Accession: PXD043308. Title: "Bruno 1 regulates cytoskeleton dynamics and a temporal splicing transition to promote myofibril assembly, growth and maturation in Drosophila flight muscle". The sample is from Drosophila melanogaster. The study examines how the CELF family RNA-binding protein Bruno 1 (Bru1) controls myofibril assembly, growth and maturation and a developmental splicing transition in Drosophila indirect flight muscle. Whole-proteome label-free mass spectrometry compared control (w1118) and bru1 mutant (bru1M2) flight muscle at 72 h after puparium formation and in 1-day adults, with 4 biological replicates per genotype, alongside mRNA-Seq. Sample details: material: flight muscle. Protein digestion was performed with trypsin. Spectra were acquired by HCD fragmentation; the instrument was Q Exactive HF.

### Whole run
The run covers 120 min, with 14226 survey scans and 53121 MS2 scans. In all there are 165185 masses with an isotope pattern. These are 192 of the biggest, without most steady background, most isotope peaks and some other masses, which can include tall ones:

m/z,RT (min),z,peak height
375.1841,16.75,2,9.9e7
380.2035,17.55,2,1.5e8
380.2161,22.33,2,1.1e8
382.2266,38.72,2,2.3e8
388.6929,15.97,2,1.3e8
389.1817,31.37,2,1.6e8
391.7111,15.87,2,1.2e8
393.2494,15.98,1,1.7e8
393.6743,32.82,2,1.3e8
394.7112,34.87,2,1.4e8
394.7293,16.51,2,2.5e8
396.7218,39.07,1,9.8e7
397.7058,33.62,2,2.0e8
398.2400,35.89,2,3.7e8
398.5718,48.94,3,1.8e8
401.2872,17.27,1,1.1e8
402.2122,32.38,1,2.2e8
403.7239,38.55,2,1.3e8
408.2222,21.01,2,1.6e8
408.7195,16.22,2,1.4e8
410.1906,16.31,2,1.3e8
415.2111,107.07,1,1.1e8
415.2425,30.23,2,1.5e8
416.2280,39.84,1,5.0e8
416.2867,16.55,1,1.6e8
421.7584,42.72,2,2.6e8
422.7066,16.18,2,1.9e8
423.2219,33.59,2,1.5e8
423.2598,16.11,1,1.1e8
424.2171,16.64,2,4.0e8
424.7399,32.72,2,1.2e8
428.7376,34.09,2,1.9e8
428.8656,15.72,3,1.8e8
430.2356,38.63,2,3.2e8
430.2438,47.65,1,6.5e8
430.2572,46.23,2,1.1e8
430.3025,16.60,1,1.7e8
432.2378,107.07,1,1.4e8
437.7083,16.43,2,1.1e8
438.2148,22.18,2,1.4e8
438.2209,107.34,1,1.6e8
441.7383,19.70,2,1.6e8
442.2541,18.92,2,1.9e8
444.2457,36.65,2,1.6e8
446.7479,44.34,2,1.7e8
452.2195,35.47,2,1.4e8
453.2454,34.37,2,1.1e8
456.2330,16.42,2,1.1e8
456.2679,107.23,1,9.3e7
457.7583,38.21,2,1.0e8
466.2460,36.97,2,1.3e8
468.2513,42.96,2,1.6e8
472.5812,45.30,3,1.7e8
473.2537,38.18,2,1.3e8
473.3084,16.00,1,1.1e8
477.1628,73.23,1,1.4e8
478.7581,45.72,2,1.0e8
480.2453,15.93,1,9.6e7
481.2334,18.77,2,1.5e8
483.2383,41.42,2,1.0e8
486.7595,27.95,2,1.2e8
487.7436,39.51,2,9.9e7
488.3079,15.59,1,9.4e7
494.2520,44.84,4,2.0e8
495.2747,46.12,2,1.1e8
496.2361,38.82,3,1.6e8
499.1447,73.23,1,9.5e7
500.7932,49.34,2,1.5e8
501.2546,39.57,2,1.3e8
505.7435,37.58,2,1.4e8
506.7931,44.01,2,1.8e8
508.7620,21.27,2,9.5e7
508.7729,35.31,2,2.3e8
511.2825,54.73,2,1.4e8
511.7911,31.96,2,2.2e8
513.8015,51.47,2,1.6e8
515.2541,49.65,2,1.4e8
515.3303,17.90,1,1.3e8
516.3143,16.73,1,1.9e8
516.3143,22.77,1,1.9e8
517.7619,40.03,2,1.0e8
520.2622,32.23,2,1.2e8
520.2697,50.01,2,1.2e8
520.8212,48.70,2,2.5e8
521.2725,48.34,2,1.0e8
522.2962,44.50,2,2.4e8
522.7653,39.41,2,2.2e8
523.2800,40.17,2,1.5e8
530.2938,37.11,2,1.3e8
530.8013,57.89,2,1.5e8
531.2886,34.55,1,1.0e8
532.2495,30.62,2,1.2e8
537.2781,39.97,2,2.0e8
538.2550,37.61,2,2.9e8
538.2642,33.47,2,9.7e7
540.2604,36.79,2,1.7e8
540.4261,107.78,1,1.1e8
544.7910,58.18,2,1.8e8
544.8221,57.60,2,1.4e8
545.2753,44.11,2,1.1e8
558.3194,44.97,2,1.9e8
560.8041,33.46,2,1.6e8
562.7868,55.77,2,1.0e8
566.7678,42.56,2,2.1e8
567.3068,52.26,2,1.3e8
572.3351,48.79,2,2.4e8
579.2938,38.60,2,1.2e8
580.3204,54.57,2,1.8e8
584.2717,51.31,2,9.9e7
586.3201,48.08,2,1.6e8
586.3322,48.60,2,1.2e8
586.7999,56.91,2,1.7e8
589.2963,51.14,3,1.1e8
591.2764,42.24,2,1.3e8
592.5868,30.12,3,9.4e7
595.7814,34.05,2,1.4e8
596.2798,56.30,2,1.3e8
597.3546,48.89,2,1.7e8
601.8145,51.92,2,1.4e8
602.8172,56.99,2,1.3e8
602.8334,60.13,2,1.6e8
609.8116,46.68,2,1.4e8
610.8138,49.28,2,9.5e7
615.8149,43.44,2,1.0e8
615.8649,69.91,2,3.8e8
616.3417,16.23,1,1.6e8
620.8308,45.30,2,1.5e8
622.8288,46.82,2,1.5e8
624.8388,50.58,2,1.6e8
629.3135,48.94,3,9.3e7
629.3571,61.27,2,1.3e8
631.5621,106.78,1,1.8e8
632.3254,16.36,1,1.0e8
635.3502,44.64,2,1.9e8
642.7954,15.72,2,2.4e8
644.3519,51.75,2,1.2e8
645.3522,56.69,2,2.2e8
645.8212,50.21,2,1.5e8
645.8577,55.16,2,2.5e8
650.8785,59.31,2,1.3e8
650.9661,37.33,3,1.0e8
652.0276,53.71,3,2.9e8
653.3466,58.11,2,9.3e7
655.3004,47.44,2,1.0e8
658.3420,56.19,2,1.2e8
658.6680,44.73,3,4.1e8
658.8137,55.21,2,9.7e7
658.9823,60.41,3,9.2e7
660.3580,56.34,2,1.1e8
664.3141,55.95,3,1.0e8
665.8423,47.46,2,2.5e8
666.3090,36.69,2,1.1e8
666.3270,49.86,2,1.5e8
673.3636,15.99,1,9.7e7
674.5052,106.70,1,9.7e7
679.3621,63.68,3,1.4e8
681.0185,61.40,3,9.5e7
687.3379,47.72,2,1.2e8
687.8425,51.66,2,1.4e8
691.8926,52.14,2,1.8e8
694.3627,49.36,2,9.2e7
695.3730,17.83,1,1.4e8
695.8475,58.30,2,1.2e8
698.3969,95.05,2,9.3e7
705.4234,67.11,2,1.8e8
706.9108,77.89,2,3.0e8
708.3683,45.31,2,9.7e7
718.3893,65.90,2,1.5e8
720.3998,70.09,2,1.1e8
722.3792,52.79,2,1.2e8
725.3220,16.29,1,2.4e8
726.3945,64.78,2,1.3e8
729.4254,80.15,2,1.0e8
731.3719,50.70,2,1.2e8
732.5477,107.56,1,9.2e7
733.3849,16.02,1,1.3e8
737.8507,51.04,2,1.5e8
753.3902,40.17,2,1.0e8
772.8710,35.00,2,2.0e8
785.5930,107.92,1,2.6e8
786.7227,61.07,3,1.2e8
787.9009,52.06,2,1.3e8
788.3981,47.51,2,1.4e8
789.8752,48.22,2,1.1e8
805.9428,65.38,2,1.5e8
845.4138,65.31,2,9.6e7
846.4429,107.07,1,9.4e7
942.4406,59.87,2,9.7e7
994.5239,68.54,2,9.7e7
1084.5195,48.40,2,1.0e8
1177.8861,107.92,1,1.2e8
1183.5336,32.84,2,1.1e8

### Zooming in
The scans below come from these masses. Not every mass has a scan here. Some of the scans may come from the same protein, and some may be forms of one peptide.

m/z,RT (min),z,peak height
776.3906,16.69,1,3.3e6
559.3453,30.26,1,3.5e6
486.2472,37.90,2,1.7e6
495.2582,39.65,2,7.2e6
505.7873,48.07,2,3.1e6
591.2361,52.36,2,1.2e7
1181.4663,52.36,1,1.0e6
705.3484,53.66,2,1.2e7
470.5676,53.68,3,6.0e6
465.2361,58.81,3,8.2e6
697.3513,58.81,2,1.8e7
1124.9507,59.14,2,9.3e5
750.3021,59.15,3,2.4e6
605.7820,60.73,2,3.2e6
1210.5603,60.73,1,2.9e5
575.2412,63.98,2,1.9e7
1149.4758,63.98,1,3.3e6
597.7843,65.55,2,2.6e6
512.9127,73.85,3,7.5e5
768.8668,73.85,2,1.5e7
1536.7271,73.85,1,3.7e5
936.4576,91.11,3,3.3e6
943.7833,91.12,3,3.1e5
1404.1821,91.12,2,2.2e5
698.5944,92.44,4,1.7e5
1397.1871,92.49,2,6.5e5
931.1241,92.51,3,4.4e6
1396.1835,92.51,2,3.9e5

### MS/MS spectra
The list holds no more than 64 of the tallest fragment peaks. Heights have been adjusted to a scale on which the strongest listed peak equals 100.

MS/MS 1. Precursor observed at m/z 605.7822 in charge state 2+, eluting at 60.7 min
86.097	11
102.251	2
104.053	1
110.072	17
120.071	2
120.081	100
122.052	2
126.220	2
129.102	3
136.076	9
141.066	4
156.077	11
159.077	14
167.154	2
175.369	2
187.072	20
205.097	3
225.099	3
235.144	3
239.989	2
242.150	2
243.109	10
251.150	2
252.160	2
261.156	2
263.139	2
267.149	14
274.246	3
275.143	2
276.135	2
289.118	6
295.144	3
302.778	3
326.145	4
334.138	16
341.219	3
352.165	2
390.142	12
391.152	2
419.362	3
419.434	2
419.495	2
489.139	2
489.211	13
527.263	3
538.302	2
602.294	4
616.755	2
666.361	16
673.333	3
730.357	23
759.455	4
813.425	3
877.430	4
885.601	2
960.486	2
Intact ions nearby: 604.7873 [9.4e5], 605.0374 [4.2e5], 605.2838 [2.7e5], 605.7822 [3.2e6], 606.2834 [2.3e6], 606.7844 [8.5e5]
Possible sequences:
1. GEFFGALVM(ox)SH, probability 0.99
Source protein: Larval serum protein 1 beta chain (Lsp1beta, P11996)
Identified fragments: 86.097: immonium L/I | 104.053: immonium M | 110.072: immonium H | 120.081: immonium F | 156.077: y1+ | 159.077: a2+ | 187.072: b2+ | 205.097: internal-FG | 225.099: y2-H2O+ | 242.150: internal-GAL | 243.109: y2+ | 267.149: internal-FF-CO | 276.135: internal-FGA | 295.144: internal-FF | 326.145: y3-CH4SO+ | 334.138: b3+ | 341.219: internal-GALV | 352.165: internal-FFG | 390.142: y3+ | 489.211: y4+ | 602.294: y5+ | 673.333: y6+ | 730.357: y7+ | 813.425: y8-CH4SO+ | 877.430: y8+ | 960.486: y9-CH4SO+

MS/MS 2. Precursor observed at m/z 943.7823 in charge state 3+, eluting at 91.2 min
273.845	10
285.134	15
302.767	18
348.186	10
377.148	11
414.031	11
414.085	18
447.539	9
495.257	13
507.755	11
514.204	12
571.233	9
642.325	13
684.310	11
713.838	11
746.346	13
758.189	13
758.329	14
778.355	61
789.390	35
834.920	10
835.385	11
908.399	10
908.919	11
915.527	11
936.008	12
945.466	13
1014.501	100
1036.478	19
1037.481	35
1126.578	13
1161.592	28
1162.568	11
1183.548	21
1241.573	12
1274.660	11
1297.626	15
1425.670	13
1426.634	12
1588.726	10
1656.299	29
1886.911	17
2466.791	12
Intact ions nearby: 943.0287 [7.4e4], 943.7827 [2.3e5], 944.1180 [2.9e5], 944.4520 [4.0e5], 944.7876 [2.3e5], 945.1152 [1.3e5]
Possible sequences:
1. NDFHGLM(ox)LPSIYEIFPQFFFNSK with a sodium ion in place of a proton (+21.982 Da) (unlocalised), probability 0.90
Source protein: Larval serum protein 1 beta chain (Lsp1beta, P11996)
Identified fragments: 285.134: internal-FH | 348.186: y3+ | 377.148: b3+ | 495.257: y4+ | 507.755: y8++ | 514.204: b4+ | 571.233: b5+ | 642.325: y5+ | 684.310: b6+ | 778.355: b13++ | 789.390: y6+ | 1014.501: y8+ | 1161.592: y9+ | 1241.573: b20++ | 1274.660: y10+ | 1425.670: y11+ | 1588.726: y12+

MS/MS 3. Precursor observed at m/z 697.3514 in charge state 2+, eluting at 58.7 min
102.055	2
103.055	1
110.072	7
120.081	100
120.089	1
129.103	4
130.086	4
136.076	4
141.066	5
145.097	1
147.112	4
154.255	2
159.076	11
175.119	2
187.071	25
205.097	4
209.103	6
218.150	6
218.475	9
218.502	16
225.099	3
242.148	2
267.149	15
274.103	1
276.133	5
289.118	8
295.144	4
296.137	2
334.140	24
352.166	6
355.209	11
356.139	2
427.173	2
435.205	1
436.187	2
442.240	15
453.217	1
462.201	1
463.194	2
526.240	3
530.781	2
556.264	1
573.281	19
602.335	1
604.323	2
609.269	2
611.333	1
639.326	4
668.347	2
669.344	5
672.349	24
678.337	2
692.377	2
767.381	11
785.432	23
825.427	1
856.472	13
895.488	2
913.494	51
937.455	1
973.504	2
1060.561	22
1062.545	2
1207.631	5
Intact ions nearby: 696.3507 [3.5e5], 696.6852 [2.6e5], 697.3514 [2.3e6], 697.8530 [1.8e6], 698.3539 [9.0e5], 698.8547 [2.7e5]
Relative to scan 1, the neutral mass is about 183.14 Da heavier. Recurring here: that scan's b2+ and b3+. Shifted by that mass: that scan's y3+ to 573.281 (y5+ here), y4+ to 672.349 (y6+ here), y5+ to 785.432 (y7+ here), y6+ to 856.472 (y8+ here), y7+ to 913.494 (y9+ here).
Possible sequences:
1. GEFFGALVMSHAK, probability 0.99
Source protein: Larval serum protein 1 beta chain (Lsp1beta, P11996)
Identified fragments: 102.055: immonium E | 110.072: immonium H | 120.081: immonium F | 129.103: y1-H2O+ | 130.086: y1-NH3+ | 147.112: y1+ | 159.076: a2+ | 187.071: b2+ | 205.097: internal-FG | 209.103: internal-HA | 218.150: y2+ | 225.099: internal-SH | 242.148: internal-GAL | 267.149: internal-FF-CO | 276.133: internal-FGA | 295.144: internal-FF | 296.137: internal-SHA | 334.140: b3+ | 352.166: internal-FFG | 355.209: y3+ | 356.139: internal-MSH | 427.173: internal-MSHA | 442.240: y4+ | 463.194: b4-H2O+ | 530.781: y10++ | 573.281: y5+ | 604.323: y11++ | 609.269: b6+ | 672.349: y6+ | 785.432: y7+ | 856.472: y8+ | 895.488: y9-H2O+ | 913.494: y9+ | 1060.561: y10+ | 1207.631: y11+

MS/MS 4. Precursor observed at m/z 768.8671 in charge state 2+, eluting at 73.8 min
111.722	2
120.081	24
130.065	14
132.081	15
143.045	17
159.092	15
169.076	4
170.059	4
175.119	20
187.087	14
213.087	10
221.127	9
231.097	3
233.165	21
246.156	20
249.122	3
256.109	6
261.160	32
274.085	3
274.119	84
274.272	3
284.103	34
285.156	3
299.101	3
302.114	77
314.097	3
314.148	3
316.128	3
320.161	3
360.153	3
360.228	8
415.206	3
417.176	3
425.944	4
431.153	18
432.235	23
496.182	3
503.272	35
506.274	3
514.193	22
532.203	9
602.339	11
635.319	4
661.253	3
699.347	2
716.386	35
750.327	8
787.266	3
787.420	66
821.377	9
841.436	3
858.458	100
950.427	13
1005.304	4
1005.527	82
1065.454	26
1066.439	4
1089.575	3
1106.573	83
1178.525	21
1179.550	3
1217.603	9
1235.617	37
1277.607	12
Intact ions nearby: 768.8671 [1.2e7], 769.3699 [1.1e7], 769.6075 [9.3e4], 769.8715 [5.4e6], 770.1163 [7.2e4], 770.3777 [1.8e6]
Possible sequences:
1. DWETFAANVAWAR, probability 0.99
Source protein: Larval serum protein 1 beta chain (Lsp1beta, P11996)
Identified fragments: 120.081: immonium F | 159.092: immonium W | 175.119: y1+ | 213.087: internal-ET-H2O | 221.127: internal-TF-CO | 231.097: internal-ET | 246.156: y2+ | 249.122: internal-TF | 274.119: a2+ | 284.103: b2-H2O+ | 285.156: internal-ANV | 302.114: b2+ | 316.128: internal-WE | 320.161: internal-TFA | 415.206: y3-NH3+ | 417.176: internal-WET | 431.153: b3+ | 432.235: y3+ | 503.272: y4+ | 514.193: b4-H2O+ | 532.203: b4+ | 602.339: y5+ | 716.386: y6+ | 787.420: y7+ | 841.436: y8-NH3+ | 858.458: y8+ | 1005.527: y9+ | 1106.573: y10+ | 1217.603: y11-H2O+ | 1235.617: y11+
Further peaks fit a co-eluting peptide: LFVLDEADEMLSR, 2+, precursor 769.38. Ions: 261.160: b2+ | 360.228: b3+ | 506.274: y4+ | 635.319: y5+ | 821.377: y7+ | 950.427: y8+ | 1065.454: y9+ | 1277.607: y11+

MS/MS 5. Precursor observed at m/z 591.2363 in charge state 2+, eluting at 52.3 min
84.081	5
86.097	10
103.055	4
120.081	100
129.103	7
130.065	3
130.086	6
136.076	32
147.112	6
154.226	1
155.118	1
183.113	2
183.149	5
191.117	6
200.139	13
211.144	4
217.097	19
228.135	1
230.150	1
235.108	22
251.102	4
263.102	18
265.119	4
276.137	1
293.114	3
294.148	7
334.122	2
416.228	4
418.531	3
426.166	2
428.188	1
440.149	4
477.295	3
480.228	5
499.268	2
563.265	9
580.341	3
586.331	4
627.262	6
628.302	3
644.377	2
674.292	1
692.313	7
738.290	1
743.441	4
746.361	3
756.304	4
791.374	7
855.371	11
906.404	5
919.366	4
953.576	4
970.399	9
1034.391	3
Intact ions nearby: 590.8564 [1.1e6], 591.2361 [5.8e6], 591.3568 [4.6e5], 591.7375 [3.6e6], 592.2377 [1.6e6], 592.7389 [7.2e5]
Possible sequences:
1. FDYEM(ox)WM(ox)K, probability 0.99
Source protein: Larval serum protein 1 beta chain (Lsp1beta, P11996) (or a close relative)
Identified fragments: 84.081: immonium K-NH3 | 120.081: immonium F | 129.103: y1-H2O+ | 130.086: y1-NH3+ | 136.076: immonium Y | 147.112: y1+ | 230.150: y2-CH4SO+ | 235.108: a2+ | 263.102: b2+ | 265.119: internal-YE-CO | 276.137: y2-H2O+ | 293.114: internal-YE | 294.148: y2+ | 334.122: internal-M(ox)W | 416.228: y3-CH4SO+ | 426.166: b3+ | 440.149: internal-YEM(ox) | 480.228: y3+ | 563.265: y4-CH4SO+ | 627.262: y4+ | 738.290: y5-H2O+ | 756.304: y5+ | 855.371: y6-CH4SO+ | 919.366: y6+ | 970.399: y7-CH4SO+ | 1034.391: y7+

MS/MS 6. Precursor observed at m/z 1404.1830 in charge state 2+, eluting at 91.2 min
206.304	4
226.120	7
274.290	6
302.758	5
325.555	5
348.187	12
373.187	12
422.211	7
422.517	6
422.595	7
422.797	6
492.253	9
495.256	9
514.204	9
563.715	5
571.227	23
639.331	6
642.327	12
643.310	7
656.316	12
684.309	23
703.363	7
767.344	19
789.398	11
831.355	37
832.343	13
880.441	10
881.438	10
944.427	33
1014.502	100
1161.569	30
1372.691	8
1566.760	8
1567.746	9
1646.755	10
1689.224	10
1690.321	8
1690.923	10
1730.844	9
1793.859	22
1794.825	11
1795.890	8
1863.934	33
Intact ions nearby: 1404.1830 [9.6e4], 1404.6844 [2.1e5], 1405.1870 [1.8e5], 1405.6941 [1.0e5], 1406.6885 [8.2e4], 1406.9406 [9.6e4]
Against scan 2, this peptide measures about 21.97 Da lighter. The peaks in common include that scan's b5+, b6+, y3+, y4+, y5+, y6+, y8+ and y9+. Shifted by that mass: that scan's y12+ to 1566.760.
Possible sequences:
1. NDFHGLM(ox)LPSIYEIFPQFFFNSK, probability 0.99
Source protein: Larval serum protein 1 beta chain (Lsp1beta, P11996)
Identified fragments: 226.120: internal-PQ | 348.187: y3+ | 373.187: internal-FPQ | 495.256: y4+ | 514.204: b4+ | 571.227: b5+ | 642.327: y5+ | 656.316: a6+ | 684.309: b6+ | 703.363: internal-PSIYEI | 767.344: b7-CH4SO+ | 789.398: y6+ | 944.427: b8+ | 1014.502: y8+ | 1161.569: y9+ | 1566.760: y12+ | 1793.859: b15+ | 1863.934: y15+

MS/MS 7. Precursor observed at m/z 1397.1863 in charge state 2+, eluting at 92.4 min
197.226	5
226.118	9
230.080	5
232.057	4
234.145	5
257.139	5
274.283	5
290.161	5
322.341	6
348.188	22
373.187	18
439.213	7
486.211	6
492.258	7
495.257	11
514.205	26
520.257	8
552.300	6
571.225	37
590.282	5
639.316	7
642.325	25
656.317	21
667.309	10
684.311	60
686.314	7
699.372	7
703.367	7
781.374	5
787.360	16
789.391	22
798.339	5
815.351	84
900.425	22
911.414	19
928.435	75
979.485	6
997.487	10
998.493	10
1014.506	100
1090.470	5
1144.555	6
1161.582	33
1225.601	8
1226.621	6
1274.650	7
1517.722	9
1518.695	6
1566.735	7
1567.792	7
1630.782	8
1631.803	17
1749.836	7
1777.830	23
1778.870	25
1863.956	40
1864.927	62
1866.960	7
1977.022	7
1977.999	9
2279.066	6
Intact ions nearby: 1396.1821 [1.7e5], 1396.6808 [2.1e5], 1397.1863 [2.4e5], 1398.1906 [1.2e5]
Possible sequences:
1. NDFHGLMLPSIYEIFPQFFFNSK via the M+2 peak, probability 0.99
Source protein: Larval serum protein 1 beta chain (Lsp1beta, P11996)
Identified fragments: 226.118: internal-PQ | 230.080: b2+ | 234.145: y2+ | 348.188: y3+ | 373.187: internal-FPQ | 439.213: internal-HGLM | 486.211: a4+ | 495.257: y4+ | 514.205: b4+ | 520.257: internal-FPQF | 571.225: b5+ | 590.282: internal-PSIYE | 642.325: y5+ | 656.317: a6+ | 684.311: b6+ | 686.314: b12-NH3++ | 703.367: internal-PSIYEI | 787.360: a7+ | 789.391: y6+ | 815.351: b7+ | 900.425: y7-NH3+ | 911.414: b8-NH3+ | 928.435: b8+ | 997.487: y8-NH3+ | 998.493: y8-NH3+ iso1 | 1014.506: y8+ | 1144.555: y9-NH3+ | 1161.582: y9+ | 1225.601: b11+ | 1274.650: y10+ | 1517.722: b13+ | 1630.782: b14+ | 1749.836: y14-NH3+ | 1863.956: y15+ | 1977.022: y16+ | 2279.066: b19-H2O+

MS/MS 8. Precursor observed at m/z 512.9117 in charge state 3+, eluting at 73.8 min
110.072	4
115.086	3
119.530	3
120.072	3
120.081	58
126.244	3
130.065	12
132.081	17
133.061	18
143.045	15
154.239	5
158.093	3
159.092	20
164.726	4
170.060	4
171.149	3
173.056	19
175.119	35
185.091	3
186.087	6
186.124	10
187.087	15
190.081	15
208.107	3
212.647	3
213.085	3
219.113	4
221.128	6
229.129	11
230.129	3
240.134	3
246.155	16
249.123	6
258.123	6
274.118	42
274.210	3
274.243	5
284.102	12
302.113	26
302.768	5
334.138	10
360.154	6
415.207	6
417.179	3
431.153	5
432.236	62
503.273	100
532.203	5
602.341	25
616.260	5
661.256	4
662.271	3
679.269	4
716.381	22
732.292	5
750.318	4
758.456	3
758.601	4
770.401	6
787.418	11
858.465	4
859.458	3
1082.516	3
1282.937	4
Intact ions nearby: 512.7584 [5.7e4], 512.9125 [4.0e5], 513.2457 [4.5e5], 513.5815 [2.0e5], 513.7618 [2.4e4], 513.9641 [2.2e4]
The same neutral mass as scan 4, in a different charge state and at about the same time. Recurring here: that scan's y1+, y2+, y3+, y4+, y5+, y6+, y7+ and y8+.
Possible sequences:
1. DWETFAANVAWAR, probability 0.99
Source protein: Larval serum protein 1 beta chain (Lsp1beta, P11996)
Identified fragments: 120.081: immonium F | 158.093: y1-NH3+ | 159.092: immonium W | 175.119: y1+ | 186.087: internal-AN | 208.107: y3-NH3++ | 219.113: internal-FA | 221.128: internal-TF-CO | 229.129: y2-NH3+ | 230.129: internal-AW-CO | 246.155: y2+ | 249.123: internal-TF | 258.123: internal-AW | 274.118: a2+ | 284.102: b2-H2O+ | 302.113: b2+ | 415.207: y3-NH3+ | 417.179: internal-WET | 431.153: b3+ | 432.236: y3+ | 503.273: y4+ | 532.203: b4+ | 602.341: y5+ | 661.256: b5-H2O+ | 679.269: b5+ | 716.381: y6+ | 732.292: b6-H2O+ | 750.318: b6+ | 770.401: y7-NH3+ | 787.418: y7+ | 858.465: y8+

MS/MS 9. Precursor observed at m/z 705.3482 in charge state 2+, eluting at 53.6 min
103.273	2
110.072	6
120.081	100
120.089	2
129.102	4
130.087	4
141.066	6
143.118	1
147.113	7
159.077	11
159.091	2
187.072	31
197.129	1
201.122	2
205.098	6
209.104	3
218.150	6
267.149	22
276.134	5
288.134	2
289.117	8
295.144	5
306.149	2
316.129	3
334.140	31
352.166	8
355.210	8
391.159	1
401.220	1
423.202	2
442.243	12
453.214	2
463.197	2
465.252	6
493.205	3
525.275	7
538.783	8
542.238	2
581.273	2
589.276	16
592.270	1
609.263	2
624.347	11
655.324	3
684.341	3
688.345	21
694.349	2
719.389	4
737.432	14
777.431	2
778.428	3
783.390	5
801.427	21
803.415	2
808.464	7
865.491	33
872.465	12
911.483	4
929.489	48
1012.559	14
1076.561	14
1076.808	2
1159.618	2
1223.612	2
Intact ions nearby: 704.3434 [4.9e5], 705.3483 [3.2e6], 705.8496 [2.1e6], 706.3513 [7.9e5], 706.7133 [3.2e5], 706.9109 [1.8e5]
Relative to scan 3, the neutral mass is about 15.99 Da heavier. Shared peaks include that scan's b2+, b3+, b6+, y1+, y2+, y3+ and y4+. Moved by the same mass: that scan's y5+ to 589.276, y6+ to 688.345, y7+ to 801.427, y8+ to 872.465, y9+ to 929.489.
Possible sequences:
1. GEFFGALVM(ox)SHAK, probability 0.99
Source protein: Larval serum protein 1 beta chain (Lsp1beta, P11996)
Identified fragments: 110.072: immonium H | 120.081: immonium F | 129.102: y1-H2O+ | 130.087: y1-NH3+ | 147.113: y1+ | 159.077: a2+ | 187.072: b2+ | 201.122: y2-NH3+ | 205.098: internal-FG | 209.104: internal-HA | 218.150: y2+ | 267.149: internal-FF-CO | 276.134: internal-FGA | 295.144: internal-FF | 306.149: a3+ | 316.129: b3-H2O+ | 334.140: b3+ | 352.166: internal-FFG | 355.210: y3+ | 401.220: y7++ | 423.202: internal-FFGA | 442.243: y4+ | 463.197: b4-H2O+ | 465.252: y9++ | 525.275: y5-CH4SO+ | 538.783: y10++ | 581.273: a6+ | 589.276: y5+ | 609.263: b6+ | 624.347: y6-CH4SO+ | 688.345: y6+ | 737.432: y7-CH4SO+ | 801.427: y7+ | 803.415: b8-H2O+ | 808.464: y8-CH4SO+ | 865.491: y9-CH4SO+ | 872.465: y8+ | 911.483: y9-H2O+ | 929.489: y9+ | 1012.559: y10-CH4SO+ | 1076.561: y10+

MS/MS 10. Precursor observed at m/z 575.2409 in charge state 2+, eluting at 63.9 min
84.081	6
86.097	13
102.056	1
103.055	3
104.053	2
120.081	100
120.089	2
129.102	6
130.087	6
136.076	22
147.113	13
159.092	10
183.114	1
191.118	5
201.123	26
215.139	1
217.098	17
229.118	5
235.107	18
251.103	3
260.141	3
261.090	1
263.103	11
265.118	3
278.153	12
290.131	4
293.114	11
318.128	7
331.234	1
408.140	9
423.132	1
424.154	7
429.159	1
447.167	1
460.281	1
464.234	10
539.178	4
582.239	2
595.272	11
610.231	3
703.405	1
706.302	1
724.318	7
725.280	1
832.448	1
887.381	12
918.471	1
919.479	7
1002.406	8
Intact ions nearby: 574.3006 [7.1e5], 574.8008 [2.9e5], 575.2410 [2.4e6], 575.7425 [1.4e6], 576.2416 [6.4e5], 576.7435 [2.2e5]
Against scan 5, the neutral mass is about 31.99 Da lighter. Shared peaks include scan 5's b2+ and y1+. Shifted by that mass: scan 5's y4+ to 595.272, y5+ to 724.318, y6+ to 887.381, y7+ to 1002.406.
Possible sequences:
1. FDYEMWMK, probability 0.99
Source protein: Larval serum protein 1 beta chain (Lsp1beta, P11996) (or a close relative)
Identified fragments: 84.081: immonium K-NH3 | 102.056: immonium E | 104.053: immonium M | 120.081: immonium F | 129.102: y1-H2O+ | 130.087: y1-NH3+ | 136.076: immonium Y | 147.113: y1+ | 159.092: immonium W | 235.107: a2+ | 260.141: y2-H2O+ | 261.090: internal-EM | 263.103: b2+ | 265.118: internal-YE-CO | 278.153: y2+ | 290.131: internal-MW-CO | 293.114: internal-YE | 318.128: internal-MW | 408.140: internal-DYE | 424.154: internal-YEM | 429.159: internal-EMW-H2O | 447.167: internal-EMW | 464.234: y3+ | 539.178: internal-DYEM | 595.272: y4+ | 610.231: internal-YEMW | 706.302: y5-H2O+ | 724.318: y5+ | 887.381: y6+ | 1002.406: y7+

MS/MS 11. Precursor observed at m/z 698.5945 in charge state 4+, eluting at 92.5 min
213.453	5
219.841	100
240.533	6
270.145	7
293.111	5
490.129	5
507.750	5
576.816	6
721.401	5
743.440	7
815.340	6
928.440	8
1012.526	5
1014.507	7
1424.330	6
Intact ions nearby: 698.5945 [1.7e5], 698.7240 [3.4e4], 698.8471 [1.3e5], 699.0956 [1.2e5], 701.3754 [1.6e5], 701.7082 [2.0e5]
Possible sequences:
1. NDFHGLMLPSIYEIFPQFFFNSK, probability 0.60
Source protein: Larval serum protein 1 beta chain (Lsp1beta, P11996), if the peptide is right
Identified fragments: 507.750: y8++ | 815.340: b7+ | 928.440: b8+ | 1014.507: y8+

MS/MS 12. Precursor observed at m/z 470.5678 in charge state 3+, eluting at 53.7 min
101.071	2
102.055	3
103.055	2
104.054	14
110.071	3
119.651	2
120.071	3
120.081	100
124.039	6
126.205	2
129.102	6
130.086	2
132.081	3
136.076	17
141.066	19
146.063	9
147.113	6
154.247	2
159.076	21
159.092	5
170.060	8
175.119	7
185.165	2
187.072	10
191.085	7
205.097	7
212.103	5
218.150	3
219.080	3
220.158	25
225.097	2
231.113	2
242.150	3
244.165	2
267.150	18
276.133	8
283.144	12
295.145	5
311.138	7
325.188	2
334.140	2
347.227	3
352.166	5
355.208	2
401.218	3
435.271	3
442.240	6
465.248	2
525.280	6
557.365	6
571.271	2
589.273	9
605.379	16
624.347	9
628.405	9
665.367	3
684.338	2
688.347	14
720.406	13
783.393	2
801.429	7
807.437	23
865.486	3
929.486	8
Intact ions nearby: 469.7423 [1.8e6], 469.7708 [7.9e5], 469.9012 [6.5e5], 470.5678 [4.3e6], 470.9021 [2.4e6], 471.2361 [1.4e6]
Same neutral mass as scan 9, in a different charge state and at about the same time. The peaks in common include scan 9's y3+, y4+, y5+, y6+, y7+, y7++, y9+ and y9++.
Possible sequences:
1. GEFFGALVM(ox)SHAK, probability 0.99
Source protein: Larval serum protein 1 beta chain (Lsp1beta, P11996)
Identified fragments: 102.055: immonium E | 104.054: immonium M | 110.071: immonium H | 120.081: immonium F | 129.102: y1-H2O+ | 130.086: y1-NH3+ | 147.113: y1+ | 159.076: a2+ | 187.072: b2+ | 205.097: internal-FG | 218.150: y2+ | 225.097: internal-SH | 242.150: internal-GAL | 276.133: internal-FGA | 295.145: y5++ | 334.140: b3+ | 352.166: internal-FFG | 355.208: y3+ | 401.218: y7++ | 442.240: y4+ | 465.248: y9++ | 525.280: y5-CH4SO+ | 571.271: y5-H2O+ | 589.273: y5+ | 624.347: y6-CH4SO+ | 688.347: y6+ | 801.429: y7+ | 865.486: y9-CH4SO+ | 929.486: y9+
Further peaks fit a co-eluting peptide: MSDGLFLR, 2+, precursor 469.74. Ions: 175.119: y1+ | 219.080: b2+ | 435.271: y3+ | 605.379: y5+ | 720.406: y6+ | 807.437: y7+

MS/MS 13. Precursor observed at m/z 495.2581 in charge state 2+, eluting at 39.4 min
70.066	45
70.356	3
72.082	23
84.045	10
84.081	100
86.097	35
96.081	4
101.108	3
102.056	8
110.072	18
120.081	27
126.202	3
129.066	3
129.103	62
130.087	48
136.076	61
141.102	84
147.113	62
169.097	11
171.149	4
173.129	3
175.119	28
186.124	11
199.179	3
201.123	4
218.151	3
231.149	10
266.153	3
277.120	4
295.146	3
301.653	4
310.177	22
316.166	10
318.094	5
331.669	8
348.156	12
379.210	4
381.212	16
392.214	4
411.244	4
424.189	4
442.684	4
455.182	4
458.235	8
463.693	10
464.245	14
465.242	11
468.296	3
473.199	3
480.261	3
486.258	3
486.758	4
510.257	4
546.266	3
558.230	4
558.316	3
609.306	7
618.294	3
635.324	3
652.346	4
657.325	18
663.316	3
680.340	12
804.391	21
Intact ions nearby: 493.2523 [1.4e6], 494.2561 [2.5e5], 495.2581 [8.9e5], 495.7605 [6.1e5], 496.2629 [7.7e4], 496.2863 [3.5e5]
Possible sequences:
1. K(cam)FFEAYK, probability 0.80
2. (cam)-KFFEAYK, probability 0.05
Source protein: Larval serum protein 1 beta chain (Lsp1beta, P11996)
Identified fragments (first sequence): 84.045: immonium E-H2O | 84.081: immonium K-NH3 | 101.108: immonium K | 102.056: immonium E | 120.081: immonium F | 129.103: y1-H2O+ | 130.087: y1-NH3+ | 136.076: immonium Y | 147.113: y1+ | 310.177: y2+ | 316.166: b2-NH3+ | 331.669: b5-H2O++ | 348.156: internal-FEA | 381.212: y3+ | 424.189: internal-FFE | 480.261: b3+ | 486.258: p-H2O++ | 510.257: y4+ | 609.306: b4+ | 652.346: a5+ | 657.325: y5+ | 663.316: b5-NH3+ | 680.340: b5+ | 804.391: y6+

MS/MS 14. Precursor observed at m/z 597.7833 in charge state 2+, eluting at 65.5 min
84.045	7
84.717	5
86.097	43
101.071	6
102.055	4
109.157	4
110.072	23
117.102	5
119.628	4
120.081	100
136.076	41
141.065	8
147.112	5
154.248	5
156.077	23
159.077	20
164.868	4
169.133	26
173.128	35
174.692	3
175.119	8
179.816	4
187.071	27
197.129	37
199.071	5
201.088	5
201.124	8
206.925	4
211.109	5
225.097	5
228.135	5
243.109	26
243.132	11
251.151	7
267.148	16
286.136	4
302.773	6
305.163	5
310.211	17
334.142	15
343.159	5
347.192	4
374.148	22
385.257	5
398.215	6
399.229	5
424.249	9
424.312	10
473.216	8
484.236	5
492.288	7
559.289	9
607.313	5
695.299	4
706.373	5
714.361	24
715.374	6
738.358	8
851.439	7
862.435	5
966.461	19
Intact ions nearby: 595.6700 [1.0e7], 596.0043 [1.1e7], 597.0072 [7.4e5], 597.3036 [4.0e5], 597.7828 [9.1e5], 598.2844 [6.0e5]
Relative to scan 1, this peptide measures about 16.00 Da lighter. Recurring here: scan 1's b2+, b3+, y1+ and y2+. Shifted by that mass: that scan's y3+ to 374.148, y4+ to 473.216, y7+ to 714.361.
Possible sequences:
1. GEFFGALVMSH, probability 0.99
Source protein: Larval serum protein 1 beta chain (Lsp1beta, P11996)
Identified fragments: 84.045: immonium E-H2O | 86.097: immonium L/I | 102.055: immonium E | 110.072: immonium H | 120.081: immonium F | 156.077: y1+ | 159.077: a2+ | 187.071: b2+ | 225.097: y2-H2O+ | 243.109: y2+ | 334.142: b3+ | 374.148: y3+ | 473.216: y4+ | 714.361: y7+

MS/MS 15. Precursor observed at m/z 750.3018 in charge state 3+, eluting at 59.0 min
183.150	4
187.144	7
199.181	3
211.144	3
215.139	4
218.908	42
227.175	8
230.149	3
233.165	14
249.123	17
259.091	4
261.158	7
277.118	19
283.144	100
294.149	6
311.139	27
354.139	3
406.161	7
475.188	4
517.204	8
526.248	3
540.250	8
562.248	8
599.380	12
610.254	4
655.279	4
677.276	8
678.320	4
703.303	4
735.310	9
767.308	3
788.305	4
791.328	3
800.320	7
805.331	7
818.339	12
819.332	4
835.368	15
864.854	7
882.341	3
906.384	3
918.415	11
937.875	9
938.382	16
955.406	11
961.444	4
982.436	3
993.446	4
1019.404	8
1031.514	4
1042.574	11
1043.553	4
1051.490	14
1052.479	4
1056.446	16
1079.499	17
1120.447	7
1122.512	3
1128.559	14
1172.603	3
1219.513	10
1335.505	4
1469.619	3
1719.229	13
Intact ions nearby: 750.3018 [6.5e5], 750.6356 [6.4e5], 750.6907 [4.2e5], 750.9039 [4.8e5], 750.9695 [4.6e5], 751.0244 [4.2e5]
Possible sequences:
1. FYFEESYYTHYDM(ox)YM(ox)K, probability 0.90
Source protein: Larval serum protein 1 beta chain (Lsp1beta, P11996)
Identified fragments: 230.149: y2-CH4SO+ | 283.144: a2+ | 294.149: y2+ | 311.139: b2+ | 406.161: internal-FEE | 517.204: internal-THYD | 540.250: y4-CH4SO+ | 655.279: y5-CH4SO+ | 735.310: y11-CH4SO++ | 767.308: y11++ | 818.339: y6-CH4SO+ | 882.341: y6+ | 955.406: y7-CH4SO+ | 1019.404: y7+ | 1056.446: y8-CH4SO+ | 1120.447: y8+ | 1219.513: y9-CH4SO+ | 1469.619: y11-CH4SO+

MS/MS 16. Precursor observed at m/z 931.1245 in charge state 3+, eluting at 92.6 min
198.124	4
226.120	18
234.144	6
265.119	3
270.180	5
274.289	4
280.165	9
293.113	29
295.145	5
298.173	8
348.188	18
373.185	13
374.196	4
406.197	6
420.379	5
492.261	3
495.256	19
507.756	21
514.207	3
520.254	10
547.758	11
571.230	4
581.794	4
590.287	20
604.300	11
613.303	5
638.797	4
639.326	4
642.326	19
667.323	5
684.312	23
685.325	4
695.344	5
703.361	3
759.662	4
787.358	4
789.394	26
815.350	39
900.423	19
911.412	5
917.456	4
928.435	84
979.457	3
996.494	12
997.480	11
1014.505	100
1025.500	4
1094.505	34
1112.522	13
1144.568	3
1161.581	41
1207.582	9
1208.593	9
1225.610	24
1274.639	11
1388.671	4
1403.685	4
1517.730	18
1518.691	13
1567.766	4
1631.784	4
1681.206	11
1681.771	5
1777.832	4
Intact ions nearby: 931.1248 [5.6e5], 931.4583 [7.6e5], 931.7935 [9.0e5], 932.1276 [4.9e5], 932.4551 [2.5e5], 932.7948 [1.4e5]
Against scan 6, this peptide measures about 16.00 Da lighter. Shared peaks include scan 6's b5+, b6+, y3+, y4+, y5+, y6+, y8+ and y9+. Shifted by that mass: scan 6's b8+ to 928.435.
Possible sequences:
1. NDFHGLMLPSIYEIFPQFFFNSK, probability 0.99
Source protein: Larval serum protein 1 beta chain (Lsp1beta, P11996)
Identified fragments: 198.124: internal-PQ-CO | 226.120: internal-PQ | 234.144: y2+ | 265.119: internal-YE-CO | 293.113: internal-YE | 295.145: internal-FF | 348.188: y3+ | 373.185: internal-FPQ | 406.197: internal-IYE | 495.256: y4+ | 507.756: y8++ | 514.207: b4+ | 520.254: internal-FPQF | 547.758: b10-H2O++ | 571.230: b5+ | 590.287: internal-PSIYE | 604.300: b11-H2O++ | 613.303: b11++ | 642.326: y5+ | 667.323: internal-PQFFF | 684.312: b6+ | 787.358: a7+ | 789.394: y6+ | 815.350: b7+ | 900.423: y7-NH3+ | 911.412: b8-NH3+ | 917.456: y7+ | 928.435: b8+ | 996.494: y8-H2O+ | 997.480: y8-NH3+ | 1014.505: y8+ | 1025.500: b9+ | 1094.505: b10-H2O+ | 1112.522: b10+ | 1161.581: y9+ | 1207.582: b11-H2O+ | 1208.593: b11-NH3+ | 1225.610: b11+ | 1274.639: y10+ | 1388.671: b12+ | 1403.685: y11+ | 1517.730: b13+

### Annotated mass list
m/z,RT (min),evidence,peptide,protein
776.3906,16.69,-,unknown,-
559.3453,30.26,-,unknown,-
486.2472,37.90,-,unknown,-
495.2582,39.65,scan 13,K(cam)FFEAYK (site uncertain),Lsp1beta
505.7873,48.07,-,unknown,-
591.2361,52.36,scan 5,FDYEM(ox)WM(ox)K,Lsp1beta (or a close relative)
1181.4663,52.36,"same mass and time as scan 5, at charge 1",FDYEM(ox)WM(ox)K,Lsp1beta (or a close relative)
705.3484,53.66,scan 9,GEFFGALVM(ox)SHAK,Lsp1beta
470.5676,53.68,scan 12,GEFFGALVM(ox)SHAK,Lsp1beta
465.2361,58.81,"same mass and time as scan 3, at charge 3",GEFFGALVMSHAK,Lsp1beta
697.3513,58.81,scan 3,GEFFGALVMSHAK,Lsp1beta
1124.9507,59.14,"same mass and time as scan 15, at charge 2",FYFEESYYTHYDM(ox)YM(ox)K,Lsp1beta
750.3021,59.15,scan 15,FYFEESYYTHYDM(ox)YM(ox)K,Lsp1beta
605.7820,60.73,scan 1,GEFFGALVM(ox)SH,Lsp1beta
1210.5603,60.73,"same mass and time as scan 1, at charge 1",GEFFGALVM(ox)SH,Lsp1beta
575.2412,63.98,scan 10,FDYEMWMK,Lsp1beta (or a close relative)
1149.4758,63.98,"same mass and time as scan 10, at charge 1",FDYEMWMK,Lsp1beta (or a close relative)
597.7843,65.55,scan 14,GEFFGALVMSH,Lsp1beta
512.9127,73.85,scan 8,DWETFAANVAWAR,Lsp1beta
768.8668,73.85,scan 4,DWETFAANVAWAR,Lsp1beta
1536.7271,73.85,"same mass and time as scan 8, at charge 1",DWETFAANVAWAR,Lsp1beta
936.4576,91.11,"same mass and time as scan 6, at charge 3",NDFHGLM(ox)LPSIYEIFPQFFFNSK,Lsp1beta
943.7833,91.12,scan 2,"NDFHGLM(ox)LPSIYEIFPQFFFNSK, carrying a sodium ion in place of a proton (+21.982 Da) at an undetermined site",Lsp1beta
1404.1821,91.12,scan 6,NDFHGLM(ox)LPSIYEIFPQFFFNSK,Lsp1beta
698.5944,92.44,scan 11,NDFHGLMLPSIYEIFPQFFFNSK (uncertain),"Lsp1beta, if the peptide is right"
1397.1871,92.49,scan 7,NDFHGLMLPSIYEIFPQFFFNSK via the M+2 peak,Lsp1beta
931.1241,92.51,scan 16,NDFHGLMLPSIYEIFPQFFFNSK,Lsp1beta
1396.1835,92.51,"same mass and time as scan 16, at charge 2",NDFHGLMLPSIYEIFPQFFFNSK,Lsp1beta

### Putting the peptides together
- Scans 1, 2, 3, 4, 5, 6, 7, 8, 9, 10, 12, 13, 14, 15 and 16: 7 peptides of Larval serum protein 1 beta chain (Lsp1beta, P11996). These scans cover residues 62-84, 92-104, 118-130, 150-172 and 180-187 of its 789 residues. 1 of the peptides could also come from a close relative. Scan 11 may belong here too.